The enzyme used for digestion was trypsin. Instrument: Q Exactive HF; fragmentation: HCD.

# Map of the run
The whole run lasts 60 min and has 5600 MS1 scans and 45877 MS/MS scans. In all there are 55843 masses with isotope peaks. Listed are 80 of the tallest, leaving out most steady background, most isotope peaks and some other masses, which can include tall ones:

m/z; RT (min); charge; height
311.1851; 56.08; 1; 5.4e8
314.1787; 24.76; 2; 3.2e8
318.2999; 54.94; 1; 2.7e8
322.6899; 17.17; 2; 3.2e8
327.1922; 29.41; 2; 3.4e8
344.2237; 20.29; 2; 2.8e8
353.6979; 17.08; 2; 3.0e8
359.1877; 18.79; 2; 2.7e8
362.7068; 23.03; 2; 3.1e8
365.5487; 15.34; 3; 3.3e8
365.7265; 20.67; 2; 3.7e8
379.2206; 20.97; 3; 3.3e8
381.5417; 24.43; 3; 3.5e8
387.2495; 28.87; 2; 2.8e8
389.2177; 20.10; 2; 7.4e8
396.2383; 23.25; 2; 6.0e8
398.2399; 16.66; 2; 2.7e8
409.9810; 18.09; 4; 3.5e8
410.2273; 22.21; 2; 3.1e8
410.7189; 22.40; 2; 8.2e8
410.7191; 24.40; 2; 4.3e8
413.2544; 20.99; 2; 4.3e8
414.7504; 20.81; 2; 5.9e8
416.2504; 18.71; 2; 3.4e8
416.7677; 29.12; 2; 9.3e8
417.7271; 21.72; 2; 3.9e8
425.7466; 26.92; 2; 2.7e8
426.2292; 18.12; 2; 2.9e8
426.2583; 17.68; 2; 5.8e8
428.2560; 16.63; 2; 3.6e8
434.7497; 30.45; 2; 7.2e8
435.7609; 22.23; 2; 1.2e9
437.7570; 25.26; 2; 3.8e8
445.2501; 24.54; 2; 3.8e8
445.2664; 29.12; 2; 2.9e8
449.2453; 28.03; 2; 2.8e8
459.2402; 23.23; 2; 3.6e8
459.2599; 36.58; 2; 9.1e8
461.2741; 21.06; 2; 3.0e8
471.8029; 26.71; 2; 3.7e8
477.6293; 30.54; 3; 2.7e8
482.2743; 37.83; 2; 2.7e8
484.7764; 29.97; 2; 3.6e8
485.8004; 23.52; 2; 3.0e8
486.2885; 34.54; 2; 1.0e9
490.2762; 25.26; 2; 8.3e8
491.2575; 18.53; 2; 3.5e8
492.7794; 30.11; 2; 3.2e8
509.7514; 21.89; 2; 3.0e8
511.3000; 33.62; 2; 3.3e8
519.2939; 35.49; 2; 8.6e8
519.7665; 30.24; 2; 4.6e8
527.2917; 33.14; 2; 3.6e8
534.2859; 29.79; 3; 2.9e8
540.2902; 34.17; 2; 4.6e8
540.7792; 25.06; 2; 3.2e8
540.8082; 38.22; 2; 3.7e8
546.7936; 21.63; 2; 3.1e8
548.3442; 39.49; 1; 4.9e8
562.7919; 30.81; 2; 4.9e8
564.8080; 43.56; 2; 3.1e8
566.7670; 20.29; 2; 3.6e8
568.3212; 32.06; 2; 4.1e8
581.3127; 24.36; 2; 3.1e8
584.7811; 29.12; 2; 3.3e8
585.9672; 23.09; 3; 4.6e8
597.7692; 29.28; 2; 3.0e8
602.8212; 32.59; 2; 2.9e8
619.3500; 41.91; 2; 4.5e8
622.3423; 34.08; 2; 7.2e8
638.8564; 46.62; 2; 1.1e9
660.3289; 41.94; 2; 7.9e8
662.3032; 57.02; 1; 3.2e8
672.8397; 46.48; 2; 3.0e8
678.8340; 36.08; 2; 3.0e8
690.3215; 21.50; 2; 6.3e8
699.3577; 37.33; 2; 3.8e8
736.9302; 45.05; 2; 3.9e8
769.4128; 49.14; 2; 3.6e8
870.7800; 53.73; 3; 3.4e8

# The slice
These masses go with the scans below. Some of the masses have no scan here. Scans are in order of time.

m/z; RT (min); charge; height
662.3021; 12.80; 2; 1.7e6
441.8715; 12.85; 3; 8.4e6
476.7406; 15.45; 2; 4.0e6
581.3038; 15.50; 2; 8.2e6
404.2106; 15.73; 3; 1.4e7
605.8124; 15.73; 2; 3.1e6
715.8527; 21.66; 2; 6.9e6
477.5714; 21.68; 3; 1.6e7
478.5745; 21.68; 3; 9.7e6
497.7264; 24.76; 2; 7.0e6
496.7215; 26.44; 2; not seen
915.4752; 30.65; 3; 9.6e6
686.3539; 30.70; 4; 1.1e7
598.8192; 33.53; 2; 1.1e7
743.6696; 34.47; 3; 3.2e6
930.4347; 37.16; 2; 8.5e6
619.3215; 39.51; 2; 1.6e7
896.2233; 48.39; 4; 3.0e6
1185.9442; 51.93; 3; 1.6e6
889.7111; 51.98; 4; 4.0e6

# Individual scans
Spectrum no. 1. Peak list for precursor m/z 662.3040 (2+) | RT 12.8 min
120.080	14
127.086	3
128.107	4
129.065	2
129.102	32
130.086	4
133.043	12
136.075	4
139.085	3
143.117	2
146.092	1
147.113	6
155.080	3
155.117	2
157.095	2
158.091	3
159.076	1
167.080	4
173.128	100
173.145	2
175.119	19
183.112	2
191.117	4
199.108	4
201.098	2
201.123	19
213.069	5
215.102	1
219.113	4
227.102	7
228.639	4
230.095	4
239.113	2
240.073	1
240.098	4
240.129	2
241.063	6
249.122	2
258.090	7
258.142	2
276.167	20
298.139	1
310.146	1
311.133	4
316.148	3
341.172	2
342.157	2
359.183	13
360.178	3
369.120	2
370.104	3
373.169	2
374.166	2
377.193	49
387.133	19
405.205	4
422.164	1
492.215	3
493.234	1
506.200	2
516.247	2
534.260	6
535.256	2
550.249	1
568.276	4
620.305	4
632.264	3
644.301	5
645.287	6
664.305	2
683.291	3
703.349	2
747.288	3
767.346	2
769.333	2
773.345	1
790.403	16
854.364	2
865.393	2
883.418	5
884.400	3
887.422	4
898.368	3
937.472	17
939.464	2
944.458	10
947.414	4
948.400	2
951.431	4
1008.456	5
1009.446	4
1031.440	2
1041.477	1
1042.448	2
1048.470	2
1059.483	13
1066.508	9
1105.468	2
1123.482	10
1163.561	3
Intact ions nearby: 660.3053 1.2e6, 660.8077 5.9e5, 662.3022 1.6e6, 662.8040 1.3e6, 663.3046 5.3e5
Shortlist:
- C(cam)PEFKQEETR: 99%
Matched peaks:
- y2, 276.167
- y1, 175.119
- b3, 387.133
- y7, 937.472
- y6, 790.403
- imm. F, 120.080
- a1, 133.043
- y8, 1066.508
- b2, 258.090
- y5-NH3, 645.287
- y4, 534.260
- y5-H2O, 644.301
- a2, 230.095
- y3, 405.205
- y1-NH3, 158.091
- y9, 1163.561
- b3-H2O, 369.120
- y4-H2O, 516.247

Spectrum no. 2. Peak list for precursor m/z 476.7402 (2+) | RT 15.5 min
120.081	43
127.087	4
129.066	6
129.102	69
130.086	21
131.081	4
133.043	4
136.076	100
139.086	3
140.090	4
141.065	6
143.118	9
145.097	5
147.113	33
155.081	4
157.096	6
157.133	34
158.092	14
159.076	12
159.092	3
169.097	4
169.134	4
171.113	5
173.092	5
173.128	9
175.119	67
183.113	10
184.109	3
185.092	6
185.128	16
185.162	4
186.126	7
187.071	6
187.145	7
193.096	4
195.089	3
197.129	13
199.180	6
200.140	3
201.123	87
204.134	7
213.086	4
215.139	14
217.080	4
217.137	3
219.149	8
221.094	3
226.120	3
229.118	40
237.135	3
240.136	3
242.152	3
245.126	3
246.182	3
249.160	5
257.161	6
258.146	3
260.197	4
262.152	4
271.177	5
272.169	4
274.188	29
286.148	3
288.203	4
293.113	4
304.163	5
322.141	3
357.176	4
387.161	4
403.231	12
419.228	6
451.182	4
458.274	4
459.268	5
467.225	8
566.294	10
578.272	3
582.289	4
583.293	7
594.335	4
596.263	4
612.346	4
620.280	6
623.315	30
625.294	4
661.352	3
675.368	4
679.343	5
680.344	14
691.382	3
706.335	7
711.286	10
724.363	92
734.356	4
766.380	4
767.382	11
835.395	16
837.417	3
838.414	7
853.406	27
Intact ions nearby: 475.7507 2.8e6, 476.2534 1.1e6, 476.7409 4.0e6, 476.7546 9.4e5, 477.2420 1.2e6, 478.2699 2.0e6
Shortlist:
- VETGYEVR: 99%
Matched peaks:
- imm. Y, 136.076
- y6, 724.363
- a2, 201.123
- y1, 175.119
- b2, 229.118
- y5, 623.315
- y2, 274.188
- y7, 853.406
- y7-H2O, 835.395
- y1-NH3, 158.092
- y3, 403.231
- internal TG, 159.076
- y4, 566.294
- y2-NH3, 257.161
- internal TG-H2O, 141.065
- internal TG-CO, 131.081
- internal ETGY, 451.182
- internal GY-CO, 193.096
- internal YE, 293.113
- internal GY, 221.094
- internal TGY, 322.141

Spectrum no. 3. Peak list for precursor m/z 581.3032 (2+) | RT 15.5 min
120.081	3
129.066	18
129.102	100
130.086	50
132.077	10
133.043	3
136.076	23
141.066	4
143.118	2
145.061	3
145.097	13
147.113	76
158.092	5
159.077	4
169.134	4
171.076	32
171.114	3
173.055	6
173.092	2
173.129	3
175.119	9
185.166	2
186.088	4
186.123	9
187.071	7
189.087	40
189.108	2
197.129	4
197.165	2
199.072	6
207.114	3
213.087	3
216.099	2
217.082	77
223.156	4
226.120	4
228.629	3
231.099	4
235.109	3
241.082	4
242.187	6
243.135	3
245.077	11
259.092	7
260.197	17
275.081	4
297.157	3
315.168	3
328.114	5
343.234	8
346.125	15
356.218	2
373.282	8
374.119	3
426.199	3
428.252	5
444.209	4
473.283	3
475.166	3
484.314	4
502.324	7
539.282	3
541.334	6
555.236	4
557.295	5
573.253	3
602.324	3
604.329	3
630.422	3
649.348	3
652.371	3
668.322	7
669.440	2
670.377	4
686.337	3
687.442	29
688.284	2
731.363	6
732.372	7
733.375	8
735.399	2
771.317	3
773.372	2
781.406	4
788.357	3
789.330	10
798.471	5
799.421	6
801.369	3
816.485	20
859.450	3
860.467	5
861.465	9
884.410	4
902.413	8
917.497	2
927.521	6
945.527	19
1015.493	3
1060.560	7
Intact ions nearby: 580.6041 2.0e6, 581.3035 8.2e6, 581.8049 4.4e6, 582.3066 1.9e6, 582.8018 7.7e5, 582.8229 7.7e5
Shortlist:
- EDTESLINIK: 70%
- none of these: 30%
Matched peaks:
- y1-H2O, 129.102
- a2, 217.082
- y1, 147.113
- y1-NH3, 130.086
- y6, 687.442
- y7, 816.485
- y2, 260.197
- b3, 346.125
- b2, 245.077
- b8, 902.413
- y2-H2O, 242.187
- y7-H2O, 798.471
- b3-H2O, 328.114
- internal SLIN, 428.252
- b8-H2O, 884.410
- b9, 1015.493
- b4, 475.166
- b7, 788.357

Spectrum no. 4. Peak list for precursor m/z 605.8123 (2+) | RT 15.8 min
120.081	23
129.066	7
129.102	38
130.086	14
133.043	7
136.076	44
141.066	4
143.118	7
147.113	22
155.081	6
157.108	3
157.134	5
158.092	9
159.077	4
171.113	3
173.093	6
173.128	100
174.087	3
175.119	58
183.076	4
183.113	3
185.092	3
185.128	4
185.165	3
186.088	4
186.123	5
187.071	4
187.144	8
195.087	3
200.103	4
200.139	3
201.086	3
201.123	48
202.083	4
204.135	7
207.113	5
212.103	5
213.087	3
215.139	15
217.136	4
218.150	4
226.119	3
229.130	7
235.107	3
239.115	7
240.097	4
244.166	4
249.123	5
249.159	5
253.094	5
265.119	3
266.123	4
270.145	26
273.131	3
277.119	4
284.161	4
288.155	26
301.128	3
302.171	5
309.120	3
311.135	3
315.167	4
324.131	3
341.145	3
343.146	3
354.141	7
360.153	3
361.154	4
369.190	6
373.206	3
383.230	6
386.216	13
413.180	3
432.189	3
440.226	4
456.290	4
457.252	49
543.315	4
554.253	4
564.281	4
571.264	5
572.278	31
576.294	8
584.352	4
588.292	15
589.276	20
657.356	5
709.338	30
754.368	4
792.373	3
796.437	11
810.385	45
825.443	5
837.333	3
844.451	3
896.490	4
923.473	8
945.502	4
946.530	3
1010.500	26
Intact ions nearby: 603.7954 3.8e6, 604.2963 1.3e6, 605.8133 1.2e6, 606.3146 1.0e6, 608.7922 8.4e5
Shortlist:
- SLSITHDAPNR: 99%
Matched peaks:
- a2, 173.128
- y1, 175.119
- y4, 457.252
- b2, 201.123
- y7, 810.385
- y5, 572.278
- y6, 709.338
- b3, 288.155
- b3-H2O, 270.145
- y9, 1010.500
- internal IT, 215.139
- y3, 386.216
- y1-NH3, 158.092
- y8, 923.473
- internal IT-CO, 187.144
- internal TH, 239.115
- internal THD, 354.141
- y3-NH3, 369.190
- b4-H2O, 383.230
- internal SIT, 302.171
- internal PN, 212.103
- internal HD, 253.094
- internal DA, 187.071
- internal SIT-H2O, 284.161
- b7, 754.368
- internal DA-CO, 159.077
- y4-NH3, 440.226
- b2-H2O, 183.113
- y7-H2O, 792.373
- internal HDA, 324.131
- y1-H2O, 157.108

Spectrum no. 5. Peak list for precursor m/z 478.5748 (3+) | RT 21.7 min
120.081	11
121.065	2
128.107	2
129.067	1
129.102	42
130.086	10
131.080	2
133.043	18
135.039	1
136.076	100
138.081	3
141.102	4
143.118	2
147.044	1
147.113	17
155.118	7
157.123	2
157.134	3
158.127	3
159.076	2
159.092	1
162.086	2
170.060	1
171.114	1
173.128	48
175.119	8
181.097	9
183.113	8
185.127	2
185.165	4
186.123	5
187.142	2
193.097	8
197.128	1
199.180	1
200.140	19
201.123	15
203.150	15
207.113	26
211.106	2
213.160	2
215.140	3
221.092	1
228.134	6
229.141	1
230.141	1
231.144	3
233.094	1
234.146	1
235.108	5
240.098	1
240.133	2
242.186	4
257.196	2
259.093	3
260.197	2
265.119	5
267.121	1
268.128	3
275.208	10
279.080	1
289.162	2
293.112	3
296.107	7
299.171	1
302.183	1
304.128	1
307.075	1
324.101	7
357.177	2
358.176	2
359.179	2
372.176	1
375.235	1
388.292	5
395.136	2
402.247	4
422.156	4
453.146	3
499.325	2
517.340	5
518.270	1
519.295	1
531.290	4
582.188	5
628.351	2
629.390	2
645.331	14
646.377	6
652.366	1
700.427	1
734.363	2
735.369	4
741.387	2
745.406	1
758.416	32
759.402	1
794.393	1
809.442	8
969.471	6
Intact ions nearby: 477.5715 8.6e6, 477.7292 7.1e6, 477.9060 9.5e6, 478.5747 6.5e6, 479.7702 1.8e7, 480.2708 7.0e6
Shortlist:
- NLAYC(cam)YEEIKK isolated at M+3: 99%
Matched peaks:
- imm. Y, 136.076
- y1-H2O, 129.102
- a2, 200.140
- imm. C(cam), 133.043
- y1, 147.113
- y2, 275.208
- y1-NH3, 130.086
- y6, 809.442
- b2, 228.134
- y7, 969.471
- y5, 646.377
- y3, 388.292
- y4, 517.340
- internal C(cam)YEE, 582.188
- internal YEE, 422.156
- internal C(cam)YE, 453.146
- y2-H2O, 257.196
- internal AYC(cam), 395.136
- y4-H2O, 499.325
- b2-NH3, 211.106
- internal EEI, 372.176
- b3, 299.171

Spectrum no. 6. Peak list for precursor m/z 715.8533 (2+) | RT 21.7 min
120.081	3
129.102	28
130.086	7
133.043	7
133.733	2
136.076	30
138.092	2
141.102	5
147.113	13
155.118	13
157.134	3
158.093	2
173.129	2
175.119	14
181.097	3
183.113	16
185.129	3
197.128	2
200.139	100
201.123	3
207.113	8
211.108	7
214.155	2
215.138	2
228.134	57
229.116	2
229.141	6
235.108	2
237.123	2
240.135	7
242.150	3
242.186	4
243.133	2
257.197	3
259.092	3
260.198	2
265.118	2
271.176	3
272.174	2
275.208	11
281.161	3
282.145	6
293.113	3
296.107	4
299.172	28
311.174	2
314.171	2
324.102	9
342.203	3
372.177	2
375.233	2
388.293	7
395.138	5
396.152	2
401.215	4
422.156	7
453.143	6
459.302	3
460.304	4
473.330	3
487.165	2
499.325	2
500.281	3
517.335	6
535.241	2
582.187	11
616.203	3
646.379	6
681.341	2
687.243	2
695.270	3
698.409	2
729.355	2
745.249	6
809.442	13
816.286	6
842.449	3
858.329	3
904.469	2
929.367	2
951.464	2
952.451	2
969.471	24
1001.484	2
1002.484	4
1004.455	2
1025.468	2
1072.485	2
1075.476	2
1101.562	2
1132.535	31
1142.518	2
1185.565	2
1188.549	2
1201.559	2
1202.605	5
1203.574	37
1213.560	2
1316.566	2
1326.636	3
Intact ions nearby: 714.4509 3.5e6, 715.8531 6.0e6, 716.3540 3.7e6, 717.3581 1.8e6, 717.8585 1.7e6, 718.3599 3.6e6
Shortlist:
- NLAYC(cam)YEEIKK: 99%
Matched peaks:
- a2, 200.139
- b2, 228.134
- y9, 1203.574
- y8, 1132.535
- imm. Y, 136.076
- y1-H2O, 129.102
- b3, 299.172
- y7, 969.471
- y1, 147.113
- y6, 809.442
- internal C(cam)YEE, 582.187
- y2, 275.208
- internal YC(cam), 324.102
- internal AY-CO, 207.113
- b2-NH3, 211.108
- y3, 388.293
- internal YEE, 422.156
- y1-NH3, 130.086
- imm. C(cam), 133.043
- y4, 517.335
- y5, 646.379
- internal C(cam)YE, 453.143
- b3-NH3, 282.145
- internal AYC(cam), 395.138
- internal IK, 242.186
- internal YC(cam)-CO, 296.107
- b3-H2O, 281.161
- y2-H2O, 257.197
- internal LA-CO, 157.134
- internal YE, 293.113
- internal EE, 259.092
- a3, 271.176
- internal LA, 185.129
- internal YEEI, 535.241
- internal AY, 235.108
- internal YE-CO, 265.118
- internal EI-CO, 215.138
- internal YC(cam)Y, 487.165
- y7-NH3, 952.451
- internal EI, 243.133
- internal EEI, 372.177
- y9-H2O, 1185.565
- y4-H2O, 499.325
- y7-H2O, 951.464

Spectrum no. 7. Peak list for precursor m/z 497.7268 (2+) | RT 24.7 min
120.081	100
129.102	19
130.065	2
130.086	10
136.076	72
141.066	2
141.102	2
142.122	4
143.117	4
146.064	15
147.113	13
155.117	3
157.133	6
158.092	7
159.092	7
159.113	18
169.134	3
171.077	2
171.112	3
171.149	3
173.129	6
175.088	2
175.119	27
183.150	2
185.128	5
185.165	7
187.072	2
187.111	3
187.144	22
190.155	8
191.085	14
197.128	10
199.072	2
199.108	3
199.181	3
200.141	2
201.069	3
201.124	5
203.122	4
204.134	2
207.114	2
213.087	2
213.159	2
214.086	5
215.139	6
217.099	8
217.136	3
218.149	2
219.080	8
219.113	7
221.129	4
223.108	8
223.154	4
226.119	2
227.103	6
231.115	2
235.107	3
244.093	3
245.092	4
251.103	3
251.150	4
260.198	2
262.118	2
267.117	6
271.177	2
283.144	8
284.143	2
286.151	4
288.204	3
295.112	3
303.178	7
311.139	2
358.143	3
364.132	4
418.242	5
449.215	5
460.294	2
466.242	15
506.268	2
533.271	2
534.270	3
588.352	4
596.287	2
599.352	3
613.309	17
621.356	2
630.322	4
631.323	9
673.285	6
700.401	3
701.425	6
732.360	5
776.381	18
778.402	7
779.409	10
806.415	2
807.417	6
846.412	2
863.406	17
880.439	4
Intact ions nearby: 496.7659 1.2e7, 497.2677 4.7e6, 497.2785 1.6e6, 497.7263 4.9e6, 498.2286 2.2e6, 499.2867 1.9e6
Shortlist:
- MSYFYGAR: 99%
Matched peaks:
- imm. F, 120.081
- imm. Y, 136.076
- y1, 175.119
- y6, 776.381
- y5, 613.309
- y7, 863.406
- y4, 466.242
- a2, 191.085
- b2, 219.080
- internal YF-CO, 283.144
- internal SY-CO, 223.108
- y1-NH3, 158.092
- y3, 303.178
- y4-NH3, 449.215
- y3-NH3, 286.151
- b3-H2O, 364.132
- internal SY, 251.103
- b2-H2O, 201.069
- internal YF, 311.139
- y5-NH3, 596.287

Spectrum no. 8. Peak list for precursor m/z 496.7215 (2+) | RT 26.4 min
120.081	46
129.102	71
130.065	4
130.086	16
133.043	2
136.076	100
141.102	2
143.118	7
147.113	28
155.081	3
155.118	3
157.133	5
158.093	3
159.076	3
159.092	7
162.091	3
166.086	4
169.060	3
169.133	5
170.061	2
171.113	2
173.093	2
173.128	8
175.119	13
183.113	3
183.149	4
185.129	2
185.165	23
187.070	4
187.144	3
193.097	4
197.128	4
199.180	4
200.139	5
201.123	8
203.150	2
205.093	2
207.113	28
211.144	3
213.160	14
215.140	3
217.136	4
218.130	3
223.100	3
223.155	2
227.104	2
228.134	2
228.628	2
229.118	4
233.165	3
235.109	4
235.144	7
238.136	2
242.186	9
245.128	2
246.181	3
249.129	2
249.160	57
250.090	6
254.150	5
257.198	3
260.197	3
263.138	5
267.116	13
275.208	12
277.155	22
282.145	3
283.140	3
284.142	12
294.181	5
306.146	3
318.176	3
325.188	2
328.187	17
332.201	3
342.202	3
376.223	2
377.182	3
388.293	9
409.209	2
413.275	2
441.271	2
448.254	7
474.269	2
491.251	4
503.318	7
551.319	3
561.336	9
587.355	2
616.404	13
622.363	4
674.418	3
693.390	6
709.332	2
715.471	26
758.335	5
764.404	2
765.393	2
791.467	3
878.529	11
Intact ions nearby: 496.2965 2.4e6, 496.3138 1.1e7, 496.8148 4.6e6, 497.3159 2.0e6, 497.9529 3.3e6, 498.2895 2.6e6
Shortlist:
- SFGYEDFK: 30%
- none of these: 70%
Matched peaks:
- imm. Y, 136.076
- y1-H2O, 129.102
- imm. F, 120.081
- a2, 207.113
- y1, 147.113
- y2-NH3, 277.155
- y1-NH3, 130.086
- y2, 294.181
- y6, 758.335
- b2, 235.109
- y3, 409.209

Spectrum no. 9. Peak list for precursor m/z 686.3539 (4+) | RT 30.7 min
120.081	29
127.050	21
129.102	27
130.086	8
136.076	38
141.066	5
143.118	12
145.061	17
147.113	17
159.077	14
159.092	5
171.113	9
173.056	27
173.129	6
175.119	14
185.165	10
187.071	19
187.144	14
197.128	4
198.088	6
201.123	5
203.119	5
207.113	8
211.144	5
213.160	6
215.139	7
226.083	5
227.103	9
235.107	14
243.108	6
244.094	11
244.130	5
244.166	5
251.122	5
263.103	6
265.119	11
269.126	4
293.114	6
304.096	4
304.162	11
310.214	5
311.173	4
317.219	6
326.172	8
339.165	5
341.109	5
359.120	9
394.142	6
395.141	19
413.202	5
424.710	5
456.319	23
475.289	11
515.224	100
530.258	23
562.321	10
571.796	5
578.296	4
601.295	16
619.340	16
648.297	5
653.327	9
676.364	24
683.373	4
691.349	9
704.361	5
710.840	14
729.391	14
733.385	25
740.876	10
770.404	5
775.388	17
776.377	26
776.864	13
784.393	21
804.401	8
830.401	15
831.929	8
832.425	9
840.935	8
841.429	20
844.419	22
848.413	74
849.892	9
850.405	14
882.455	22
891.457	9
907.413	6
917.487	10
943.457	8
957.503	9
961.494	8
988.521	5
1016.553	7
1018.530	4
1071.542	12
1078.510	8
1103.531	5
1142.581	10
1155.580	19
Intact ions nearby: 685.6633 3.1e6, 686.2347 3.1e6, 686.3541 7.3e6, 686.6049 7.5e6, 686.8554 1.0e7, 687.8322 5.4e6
Shortlist:
- DAADKFKELHPEVSITLN(deam)GGGSGTGLK: 90%
Matched peaks:
- y10, 848.413
- imm. F, 120.081
- y1-H2O, 129.102
- y9, 733.385
- y8, 676.364
- b16-H2O²⁺, 882.455
- b14²⁺, 784.393
- b2, 187.071
- b10, 1155.580
- b14-H2O²⁺, 775.388
- y1, 147.113
- y7, 619.340
- y10-H2O, 830.401
- a2, 159.077
- y5, 475.289
- y6, 562.321
- b13²⁺, 740.876
- b15-NH3²⁺, 832.425
- b16²⁺, 891.457
- b12²⁺, 691.349
- y11, 961.494
- y1-NH3, 130.086
- b15-H2O²⁺, 831.929
- b15²⁺, 840.935
- internal PEV, 326.172
- y3, 317.219
- y4-NH3²⁺, 201.123
- b6, 648.297
- internal PEVS, 413.202
- b5²⁺, 251.122
- y10²⁺, 424.710
- b10²⁺, 578.296
- b9, 1018.530

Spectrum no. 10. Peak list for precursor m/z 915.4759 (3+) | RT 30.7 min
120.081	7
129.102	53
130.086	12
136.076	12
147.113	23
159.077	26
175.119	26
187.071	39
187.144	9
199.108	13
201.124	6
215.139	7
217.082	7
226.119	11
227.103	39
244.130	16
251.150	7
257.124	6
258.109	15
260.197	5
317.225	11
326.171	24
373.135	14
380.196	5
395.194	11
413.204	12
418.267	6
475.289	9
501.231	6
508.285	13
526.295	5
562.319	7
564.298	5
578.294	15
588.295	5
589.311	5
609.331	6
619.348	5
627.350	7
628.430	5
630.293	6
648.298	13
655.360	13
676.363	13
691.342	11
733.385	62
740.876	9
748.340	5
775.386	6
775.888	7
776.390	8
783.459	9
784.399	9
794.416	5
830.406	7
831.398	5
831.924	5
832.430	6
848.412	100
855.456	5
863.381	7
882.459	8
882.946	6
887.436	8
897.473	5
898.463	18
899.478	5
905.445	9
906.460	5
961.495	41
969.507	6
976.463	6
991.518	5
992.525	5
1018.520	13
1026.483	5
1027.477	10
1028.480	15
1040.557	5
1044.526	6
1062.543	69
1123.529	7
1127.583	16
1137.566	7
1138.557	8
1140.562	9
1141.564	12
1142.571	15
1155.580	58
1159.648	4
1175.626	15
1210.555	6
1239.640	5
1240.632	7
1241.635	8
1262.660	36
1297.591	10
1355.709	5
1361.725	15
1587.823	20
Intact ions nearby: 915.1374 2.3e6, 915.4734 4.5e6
Shortlist:
- DAADKFKELHPEVSITLN(deam)GGGSGTGLK isolated at M+2: 90%
Matched peaks:
- y10, 848.412
- y12, 1062.543
- y9, 733.385
- b10, 1155.580
- y1-H2O, 129.102
- y11, 961.495
- internal PE, 227.103
- b2, 187.071
- y14, 1262.660
- a2, 159.077
- internal PEV, 326.171
- y1, 147.113
- y17, 1587.823
- a10, 1127.583
- internal DK, 244.130
- b3, 258.109
- b10²⁺, 578.294
- y13, 1175.626
- y15, 1361.725
- b4, 373.135
- b6, 648.298
- internal KELH, 508.285
- y8, 676.363
- internal PE-CO, 199.108
- b9, 1018.520
- y1-NH3, 130.086
- internal PEVS, 413.204
- b12²⁺, 691.342
- internal IT-CO, 187.144
- b13²⁺, 740.876
- y5, 475.289
- b14²⁺, 784.399
- b8, 905.445
- b7, 776.390
- b16-H2O²⁺, 882.459
- b10-NH3, 1138.557
- internal LH, 251.150
- imm. F, 120.081
- internal IT, 215.139
- y6, 562.319
- b10-H2O, 1137.566
- b14-H2O²⁺ M+1, 775.888
- y10-H2O, 830.406
- b6-H2O, 630.293
- y12-H2O, 1044.526
- y4-NH3²⁺, 201.124
- b14-H2O²⁺, 775.386
- b16-NH3²⁺, 882.946
- b15-H2O²⁺ M+1, 832.430
- b5, 501.231
- y4, 418.267
- y17²⁺, 794.416
- y2, 260.197
- b15-H2O²⁺, 831.924
- internal ELH, 380.196

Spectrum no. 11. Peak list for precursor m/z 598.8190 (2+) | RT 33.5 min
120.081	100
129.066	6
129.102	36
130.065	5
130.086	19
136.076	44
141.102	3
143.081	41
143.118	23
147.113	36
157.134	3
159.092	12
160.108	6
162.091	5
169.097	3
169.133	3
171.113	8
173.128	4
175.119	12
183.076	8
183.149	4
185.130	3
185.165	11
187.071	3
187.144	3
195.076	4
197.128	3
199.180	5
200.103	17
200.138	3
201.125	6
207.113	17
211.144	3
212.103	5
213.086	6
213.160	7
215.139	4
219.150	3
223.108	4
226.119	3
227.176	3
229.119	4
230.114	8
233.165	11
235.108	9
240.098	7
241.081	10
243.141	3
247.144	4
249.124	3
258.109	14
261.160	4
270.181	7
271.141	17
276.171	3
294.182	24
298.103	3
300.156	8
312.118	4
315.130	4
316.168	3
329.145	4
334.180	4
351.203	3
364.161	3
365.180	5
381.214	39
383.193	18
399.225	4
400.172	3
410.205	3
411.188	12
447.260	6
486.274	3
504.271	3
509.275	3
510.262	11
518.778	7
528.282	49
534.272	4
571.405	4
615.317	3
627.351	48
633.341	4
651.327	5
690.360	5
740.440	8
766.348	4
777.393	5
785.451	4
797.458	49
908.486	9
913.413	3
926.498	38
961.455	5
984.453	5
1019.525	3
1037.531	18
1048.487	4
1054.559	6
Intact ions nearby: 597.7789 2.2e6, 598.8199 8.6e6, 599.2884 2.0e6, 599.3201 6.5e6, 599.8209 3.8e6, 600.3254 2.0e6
Shortlist:
- AAQEGIVFSFK: 99%
Matched peaks:
- imm. F, 120.081
- y7, 797.458
- y4, 528.282
- y5, 627.351
- b2, 143.081
- y3, 381.214
- y8, 926.498
- y1-H2O, 129.102
- y1, 147.113
- y2, 294.182
- internal GI-CO, 143.118
- y1-NH3, 130.086
- y9-NH3, 1037.531
- internal FS-CO, 207.113
- b3, 271.141
- internal AQ, 200.103
- internal QE, 258.109
- internal IV-CO, 185.165
- internal FS, 235.108
- y8-H2O, 908.486
- internal QE-CO, 230.114
- internal EGI, 300.156
- y6, 740.440
- internal GI, 171.113
- internal IV, 213.160
- internal GIV, 270.181
- y9-H2O²⁺, 518.778
- internal QE-H2O, 240.098
- internal IVFS, 447.260
- y9, 1054.559
- internal QEG, 315.130
- internal AQE, 329.145
- internal EGIV, 399.225
- internal VF, 247.144
- internal EG, 187.071
- internal VF-CO, 219.150
- y2-H2O, 276.171

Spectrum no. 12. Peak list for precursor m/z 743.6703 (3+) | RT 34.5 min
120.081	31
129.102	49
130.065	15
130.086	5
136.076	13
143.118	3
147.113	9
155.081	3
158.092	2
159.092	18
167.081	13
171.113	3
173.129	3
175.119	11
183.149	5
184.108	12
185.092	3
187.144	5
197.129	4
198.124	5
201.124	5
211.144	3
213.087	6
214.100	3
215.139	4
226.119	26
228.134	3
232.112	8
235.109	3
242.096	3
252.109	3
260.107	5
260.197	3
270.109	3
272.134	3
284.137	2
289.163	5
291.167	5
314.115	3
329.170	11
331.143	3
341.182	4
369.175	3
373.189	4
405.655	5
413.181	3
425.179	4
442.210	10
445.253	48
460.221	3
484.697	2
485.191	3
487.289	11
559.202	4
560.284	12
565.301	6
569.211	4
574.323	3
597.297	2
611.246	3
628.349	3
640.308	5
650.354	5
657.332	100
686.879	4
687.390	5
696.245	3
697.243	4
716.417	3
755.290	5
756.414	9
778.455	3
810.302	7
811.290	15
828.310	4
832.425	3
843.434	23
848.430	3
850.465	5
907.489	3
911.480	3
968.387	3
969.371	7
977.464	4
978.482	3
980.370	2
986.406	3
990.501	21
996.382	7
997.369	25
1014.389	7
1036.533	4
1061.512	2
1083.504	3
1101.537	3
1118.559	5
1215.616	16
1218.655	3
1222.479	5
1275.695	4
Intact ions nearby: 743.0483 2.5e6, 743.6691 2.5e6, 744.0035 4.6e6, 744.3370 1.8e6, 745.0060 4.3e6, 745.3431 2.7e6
Shortlist:
- QMAMDHNWPQFSVPDGVGGR: 99%
Matched peaks:
- y7, 657.332
- y5, 445.253
- imm. F, 120.081
- internal PQ, 226.119
- b8-NH3, 997.369
- y9, 843.434
- y10, 990.501
- imm. W, 159.092
- y12, 1215.616
- b7-NH3, 811.290
- y6, 560.284
- y1, 175.119
- y7²⁺, 329.170
- a2, 232.112
- b8-H2O, 996.382
- b8, 1014.389
- b7-H2O, 810.302
- internal PD, 213.087
- y7-NH3, 640.308
- y11, 1118.559
- y3, 289.163
- b2, 260.107
- internal PQ-CO, 198.124
- b10-NH3, 1222.479
- b7-H2O²⁺, 405.655
- b5-H2O, 559.202
- internal PQF, 373.189
- b6-NH3, 697.243
- b7, 828.310
- internal VP, 197.129
- internal PD-CO, 185.092
- internal VPDG, 369.175
- y11-NH3, 1101.537
- internal PDG, 270.109
- b3, 331.143
- internal FS, 235.109
- a8, 986.406
- b10-H2O²⁺, 611.246
- b2-H2O, 242.096
- y3-NH3, 272.134
- internal HN, 252.109
- internal PQFS, 460.221
- b3-NH3, 314.115
- y1-NH3, 158.092

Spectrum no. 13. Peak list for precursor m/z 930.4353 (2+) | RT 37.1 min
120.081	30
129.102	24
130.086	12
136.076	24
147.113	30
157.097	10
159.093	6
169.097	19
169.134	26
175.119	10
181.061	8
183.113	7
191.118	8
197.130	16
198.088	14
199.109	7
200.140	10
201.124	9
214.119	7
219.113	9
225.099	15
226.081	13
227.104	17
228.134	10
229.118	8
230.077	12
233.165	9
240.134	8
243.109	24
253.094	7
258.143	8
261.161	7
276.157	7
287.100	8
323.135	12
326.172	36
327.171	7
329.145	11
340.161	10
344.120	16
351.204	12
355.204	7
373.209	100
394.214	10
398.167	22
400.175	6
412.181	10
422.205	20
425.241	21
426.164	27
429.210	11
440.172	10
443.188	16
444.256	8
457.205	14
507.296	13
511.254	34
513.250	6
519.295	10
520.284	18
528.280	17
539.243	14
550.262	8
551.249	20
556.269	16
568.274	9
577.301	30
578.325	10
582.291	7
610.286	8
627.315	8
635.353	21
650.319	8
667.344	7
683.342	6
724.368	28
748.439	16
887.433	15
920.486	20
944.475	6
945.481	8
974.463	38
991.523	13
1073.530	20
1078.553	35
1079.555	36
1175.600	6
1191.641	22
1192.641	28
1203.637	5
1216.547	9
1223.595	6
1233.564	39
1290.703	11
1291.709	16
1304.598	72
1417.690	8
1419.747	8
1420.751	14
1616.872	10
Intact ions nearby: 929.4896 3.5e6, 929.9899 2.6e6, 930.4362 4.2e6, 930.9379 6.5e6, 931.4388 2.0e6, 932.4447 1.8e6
Shortlist:
- VGGDNIAC(cam)VSYFGFPEK: 99%
Matched peaks:
- y3, 373.209
- y11, 1304.598
- y10, 1233.564
- y8, 974.463
- imm. F, 120.081
- y1, 147.113
- y5, 577.301
- y6, 724.368
- b5-NH3, 426.164
- a2, 129.102
- imm. Y, 136.076
- y9, 1073.530
- y4, 520.284
- a6, 528.280
- internal PE, 227.104
- b5, 443.188
- b6, 556.269
- internal GGDN, 344.120
- y7, 887.433
- b6-NH3, 539.243
- internal DN, 230.077
- y1-NH3, 130.086
- b4, 329.145
- internal NI, 228.134
- b2, 157.097
- internal NI-CO, 200.140
- y10-NH3, 1216.547
- internal GDN, 287.100
- y2-H2O, 258.143
- b7-NH3, 610.286
- y12, 1417.690
- b7, 627.315
- y2, 276.157
- y3-H2O, 355.204
- internal PE-CO, 199.109
- b3, 214.119
Apparently also in the isolation window: QNPVEVISAGDIGAGVGFK/2 at m/z 929.49, with b2 243.109, b3 340.161, y3 351.204, y5 507.296, b5 568.274, y7 635.353, b6 667.344, y8 748.439, y10 920.486, y11 991.523, y12 1078.553, y13 1191.641, y14 1290.703, y15 1419.747

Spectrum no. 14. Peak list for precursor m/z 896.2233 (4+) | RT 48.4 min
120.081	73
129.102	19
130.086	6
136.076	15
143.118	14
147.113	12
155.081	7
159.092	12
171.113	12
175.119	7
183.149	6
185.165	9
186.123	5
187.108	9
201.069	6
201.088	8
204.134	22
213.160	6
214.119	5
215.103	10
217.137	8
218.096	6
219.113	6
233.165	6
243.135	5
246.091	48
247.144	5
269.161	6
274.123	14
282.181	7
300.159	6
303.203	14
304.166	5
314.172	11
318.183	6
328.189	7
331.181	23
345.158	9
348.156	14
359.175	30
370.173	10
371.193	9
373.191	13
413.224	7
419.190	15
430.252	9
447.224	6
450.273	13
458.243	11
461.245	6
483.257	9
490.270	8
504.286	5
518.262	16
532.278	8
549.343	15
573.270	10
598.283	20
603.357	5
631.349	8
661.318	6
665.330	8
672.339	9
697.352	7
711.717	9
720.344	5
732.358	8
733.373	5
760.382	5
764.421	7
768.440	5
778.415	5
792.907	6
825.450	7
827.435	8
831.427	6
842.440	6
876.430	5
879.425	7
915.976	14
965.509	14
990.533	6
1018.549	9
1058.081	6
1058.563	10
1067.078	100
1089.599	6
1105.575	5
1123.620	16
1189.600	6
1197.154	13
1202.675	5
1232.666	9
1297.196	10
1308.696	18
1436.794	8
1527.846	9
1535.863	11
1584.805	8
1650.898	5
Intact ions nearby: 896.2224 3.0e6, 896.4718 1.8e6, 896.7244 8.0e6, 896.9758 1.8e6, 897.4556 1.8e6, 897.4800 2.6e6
Shortlist:
- GGMIVDVFGIEAFLPGSQIDVKPIRDYDVFVGK: 99%
Matched peaks:
- y19²⁺, 1067.078
- imm. F, 120.081
- b3, 246.091
- b4, 359.175
- a4, 331.181
- y2, 204.134
- internal PGSQID, 598.283
- y1-H2O, 129.102
- y11, 1308.696
- y20²⁺, 1123.620
- imm. Y, 136.076
- y5, 549.343
- internal DVFG, 419.190
- internal GI-CO, 143.118
- internal EAF, 348.156
- y3, 303.203
- y4, 450.273
- y21²⁺, 1197.154
- y1, 147.113
- internal GI, 171.113
- y13, 1535.863
- b5, 458.243
- internal VDV, 314.172
- y19-NH3²⁺, 1058.563
- y23²⁺, 1297.196
- internal VD, 215.103
- b6, 573.270
- internal PGSQ, 370.173
- a5, 430.252
- b7, 672.339
- y19³⁺, 711.717
- internal GIEA, 371.193
- internal PGSQI, 483.257
- y18²⁺, 1018.549
- y2-NH3, 187.108
- y22²⁺, 1232.666
- internal IV-CO, 185.165
- y12, 1436.794
- y16³⁺, 631.349
- y7, 827.435
- internal EA, 201.088
- internal IVD, 328.189
- internal PG, 155.081
- internal FGIE, 447.224
- internal IV, 213.160
- internal FGI, 318.183
- internal AF, 219.113
- internal GIE, 300.159
- a3, 218.096
- y19-H2O²⁺, 1058.081
- b12, 1189.600
- y1-NH3, 130.086
- internal VFG, 304.166
- internal IE, 243.135
- internal VF, 247.144
- y2-H2O, 186.123
- y13²⁺, 768.440
- b9, 876.430
- y14, 1650.898

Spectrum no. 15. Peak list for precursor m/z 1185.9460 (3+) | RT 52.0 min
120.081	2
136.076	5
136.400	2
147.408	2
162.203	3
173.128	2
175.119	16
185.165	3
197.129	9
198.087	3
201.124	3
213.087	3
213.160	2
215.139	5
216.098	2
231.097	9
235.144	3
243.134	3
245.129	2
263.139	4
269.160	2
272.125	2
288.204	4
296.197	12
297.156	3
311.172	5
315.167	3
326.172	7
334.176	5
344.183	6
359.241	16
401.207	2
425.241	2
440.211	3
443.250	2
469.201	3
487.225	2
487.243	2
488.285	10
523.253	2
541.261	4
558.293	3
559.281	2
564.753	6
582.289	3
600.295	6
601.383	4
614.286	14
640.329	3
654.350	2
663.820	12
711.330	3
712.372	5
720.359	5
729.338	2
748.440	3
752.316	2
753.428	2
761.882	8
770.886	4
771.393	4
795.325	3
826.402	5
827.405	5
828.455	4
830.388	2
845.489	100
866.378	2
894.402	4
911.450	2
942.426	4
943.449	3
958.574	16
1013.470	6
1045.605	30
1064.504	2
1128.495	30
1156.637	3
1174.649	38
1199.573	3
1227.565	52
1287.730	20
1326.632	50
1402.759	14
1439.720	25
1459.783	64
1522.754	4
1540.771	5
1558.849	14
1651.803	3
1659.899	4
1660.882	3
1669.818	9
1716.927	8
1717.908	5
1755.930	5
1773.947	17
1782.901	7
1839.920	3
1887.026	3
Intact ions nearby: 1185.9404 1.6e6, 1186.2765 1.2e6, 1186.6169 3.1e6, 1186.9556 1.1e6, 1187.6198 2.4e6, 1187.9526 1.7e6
Shortlist:
- VYAVAAHDDADVVITEIGGTVGDIESLPFLEAIR: 99%
Matched peaks:
- y7, 845.489
- y13, 1459.783
- b12, 1227.565
- b13, 1326.632
- y10, 1174.649
- y9, 1045.605
- b11, 1128.495
- b14, 1439.720
- y11, 1287.730
- y17, 1773.947
- y8, 958.574
- y1, 175.119
- y3, 359.241
- b12²⁺, 614.286
- y12, 1402.759
- y14, 1558.849
- b13²⁺, 663.820
- y4, 488.285
- internal IT-H2O, 197.129
- b16, 1669.818
- internal TE, 231.097
- b15-H2O²⁺, 761.882
- y16, 1716.927
- internal ITE-H2O, 326.172
- b17, 1782.901
- b11²⁺, 564.753
- b10, 1013.470
- internal ITE, 344.183
- b7, 712.372
- b8, 827.405
- internal IT, 215.139
- b15, 1540.771
- b3, 334.176
- b16-H2O²⁺, 826.402
- y17-H2O, 1755.930
- b14²⁺, 720.359
- imm. Y, 136.076
- y2, 288.204
- b15-H2O, 1522.754
- y7-NH3, 828.455
- b15²⁺ M+1, 771.393
- b2, 263.139
- y15, 1659.899
- b15²⁺, 770.886
- b9, 942.426
- b16-H2O, 1651.803
- internal PFLEA, 558.293
- y18, 1887.026
- a12, 1199.573
- internal TE-H2O, 213.087
- b18, 1839.920
- a2, 235.144
- internal VI-CO, 185.165
- internal EI, 243.134
- y10-H2O, 1156.637
- internal TV, 201.124
- internal GGTV, 315.167
- internal GGT-H2O, 198.087
- y6, 748.440
- internal GGT, 216.098
- b2-H2O, 245.129
- internal VGD, 272.125
- internal VI, 213.160
- b18-H2O²⁺, 911.450
- internal VITE, 443.250
- internal TEIG, 401.207
- internal TV-CO, 173.128
- imm. F, 120.081

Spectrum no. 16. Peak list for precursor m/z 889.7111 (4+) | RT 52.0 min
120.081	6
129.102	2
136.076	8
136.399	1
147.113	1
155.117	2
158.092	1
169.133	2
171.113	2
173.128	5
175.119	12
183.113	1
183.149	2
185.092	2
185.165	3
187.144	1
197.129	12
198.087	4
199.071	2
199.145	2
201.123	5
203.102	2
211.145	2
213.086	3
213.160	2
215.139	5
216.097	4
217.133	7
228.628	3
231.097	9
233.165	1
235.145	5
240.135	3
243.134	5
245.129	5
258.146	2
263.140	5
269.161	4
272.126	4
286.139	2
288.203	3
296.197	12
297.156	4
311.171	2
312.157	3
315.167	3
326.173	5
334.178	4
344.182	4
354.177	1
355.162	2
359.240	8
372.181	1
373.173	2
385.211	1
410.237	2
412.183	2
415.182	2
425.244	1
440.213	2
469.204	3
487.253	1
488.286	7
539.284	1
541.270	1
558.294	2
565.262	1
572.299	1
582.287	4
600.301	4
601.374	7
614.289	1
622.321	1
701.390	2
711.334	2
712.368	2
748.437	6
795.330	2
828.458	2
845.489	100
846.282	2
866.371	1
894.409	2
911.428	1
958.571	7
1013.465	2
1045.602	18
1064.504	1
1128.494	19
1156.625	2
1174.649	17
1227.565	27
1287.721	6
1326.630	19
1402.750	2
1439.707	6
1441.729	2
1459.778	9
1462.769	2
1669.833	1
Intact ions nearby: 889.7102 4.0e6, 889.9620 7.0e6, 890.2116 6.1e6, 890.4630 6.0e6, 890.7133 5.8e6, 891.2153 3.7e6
The same neutral mass as scan 15, at another charge and at about the same time. Shared peaks include scan 15's y6, y7, y8, y9, y10, y11, y12 and y13.
Shortlist:
- VYAVAAHDDADVVITEIGGTVGDIESLPFLEAIR: 99%
Matched peaks:
- y7, 845.489
- b12, 1227.565
- b13, 1326.630
- b11, 1128.494
- y9, 1045.602
- y10, 1174.649
- y1, 175.119
- internal IT-H2O, 197.129
- internal TE, 231.097
- y13, 1459.778
- y3, 359.240
- imm. Y, 136.076
- y5, 601.374
- y8, 958.571
- y4, 488.286
- y6, 748.437
- b14, 1439.707
- imm. F, 120.081
- y11, 1287.721
- a2, 235.145
- internal IT, 215.139
- b2-H2O, 245.129
- b2, 263.140
- internal EI, 243.134
- internal ITE-H2O, 326.173
- internal TV, 201.123
- internal TV-CO, 173.128
- internal GGT, 216.097
- internal ITE, 344.182
- internal GGT-H2O, 198.087
- b3, 334.178
- internal VGD, 272.126
- internal GGTV, 315.167
- internal VI-CO, 185.165
- internal TE-H2O, 213.086
- y2, 288.203
- internal GTV-H2O, 240.135
- internal VI, 213.160
- internal AV, 171.113
- y12, 1402.750
- y7-NH3, 828.458
- b7, 712.368
- internal GTV, 258.146
- internal TVGD, 373.173
- internal PFLEA, 558.294
- b10, 1013.465
- internal TE-CO, 203.102
- internal ADV, 286.139
- internal LP, 211.145
- internal LP-CO, 183.149
- internal VV, 199.145
- internal GDIE, 415.182
- y10-H2O, 1156.625
- internal IT-CO, 187.144
- b12²⁺, 614.289
- internal TV-H2O, 183.113
- internal PFLE, 487.253
- internal ADVV, 385.211
- y1-NH3, 158.092

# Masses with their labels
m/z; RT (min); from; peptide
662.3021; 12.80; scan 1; C(cam)PEFKQEETR
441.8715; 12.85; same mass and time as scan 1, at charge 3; C(cam)PEFKQEETR
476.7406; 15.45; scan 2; VETGYEVR
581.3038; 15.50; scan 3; EDTESLINIK (uncertain)
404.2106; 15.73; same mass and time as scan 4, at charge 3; SLSITHDAPNR
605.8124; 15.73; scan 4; SLSITHDAPNR
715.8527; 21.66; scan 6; NLAYC(cam)YEEIKK
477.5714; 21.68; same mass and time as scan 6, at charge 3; NLAYC(cam)YEEIKK
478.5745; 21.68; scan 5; NLAYC(cam)YEEIKK isolated at M+3
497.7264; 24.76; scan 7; MSYFYGAR
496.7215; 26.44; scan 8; SFGYEDFK (only a guess)
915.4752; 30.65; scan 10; DAADKFKELHPEVSITLN(deam)GGGSGTGLK isolated at M+2
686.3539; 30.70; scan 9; DAADKFKELHPEVSITLN(deam)GGGSGTGLK
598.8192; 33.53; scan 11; AAQEGIVFSFK
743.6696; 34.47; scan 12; QMAMDHNWPQFSVPDGVGGR
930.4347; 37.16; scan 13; VGGDNIAC(cam)VSYFGFPEK
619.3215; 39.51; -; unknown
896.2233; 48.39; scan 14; GGMIVDVFGIEAFLPGSQIDVKPIRDYDVFVGK
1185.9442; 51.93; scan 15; VYAVAAHDDADVVITEIGGTVGDIESLPFLEAIR
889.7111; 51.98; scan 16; VYAVAAHDDADVVITEIGGTVGDIESLPFLEAIR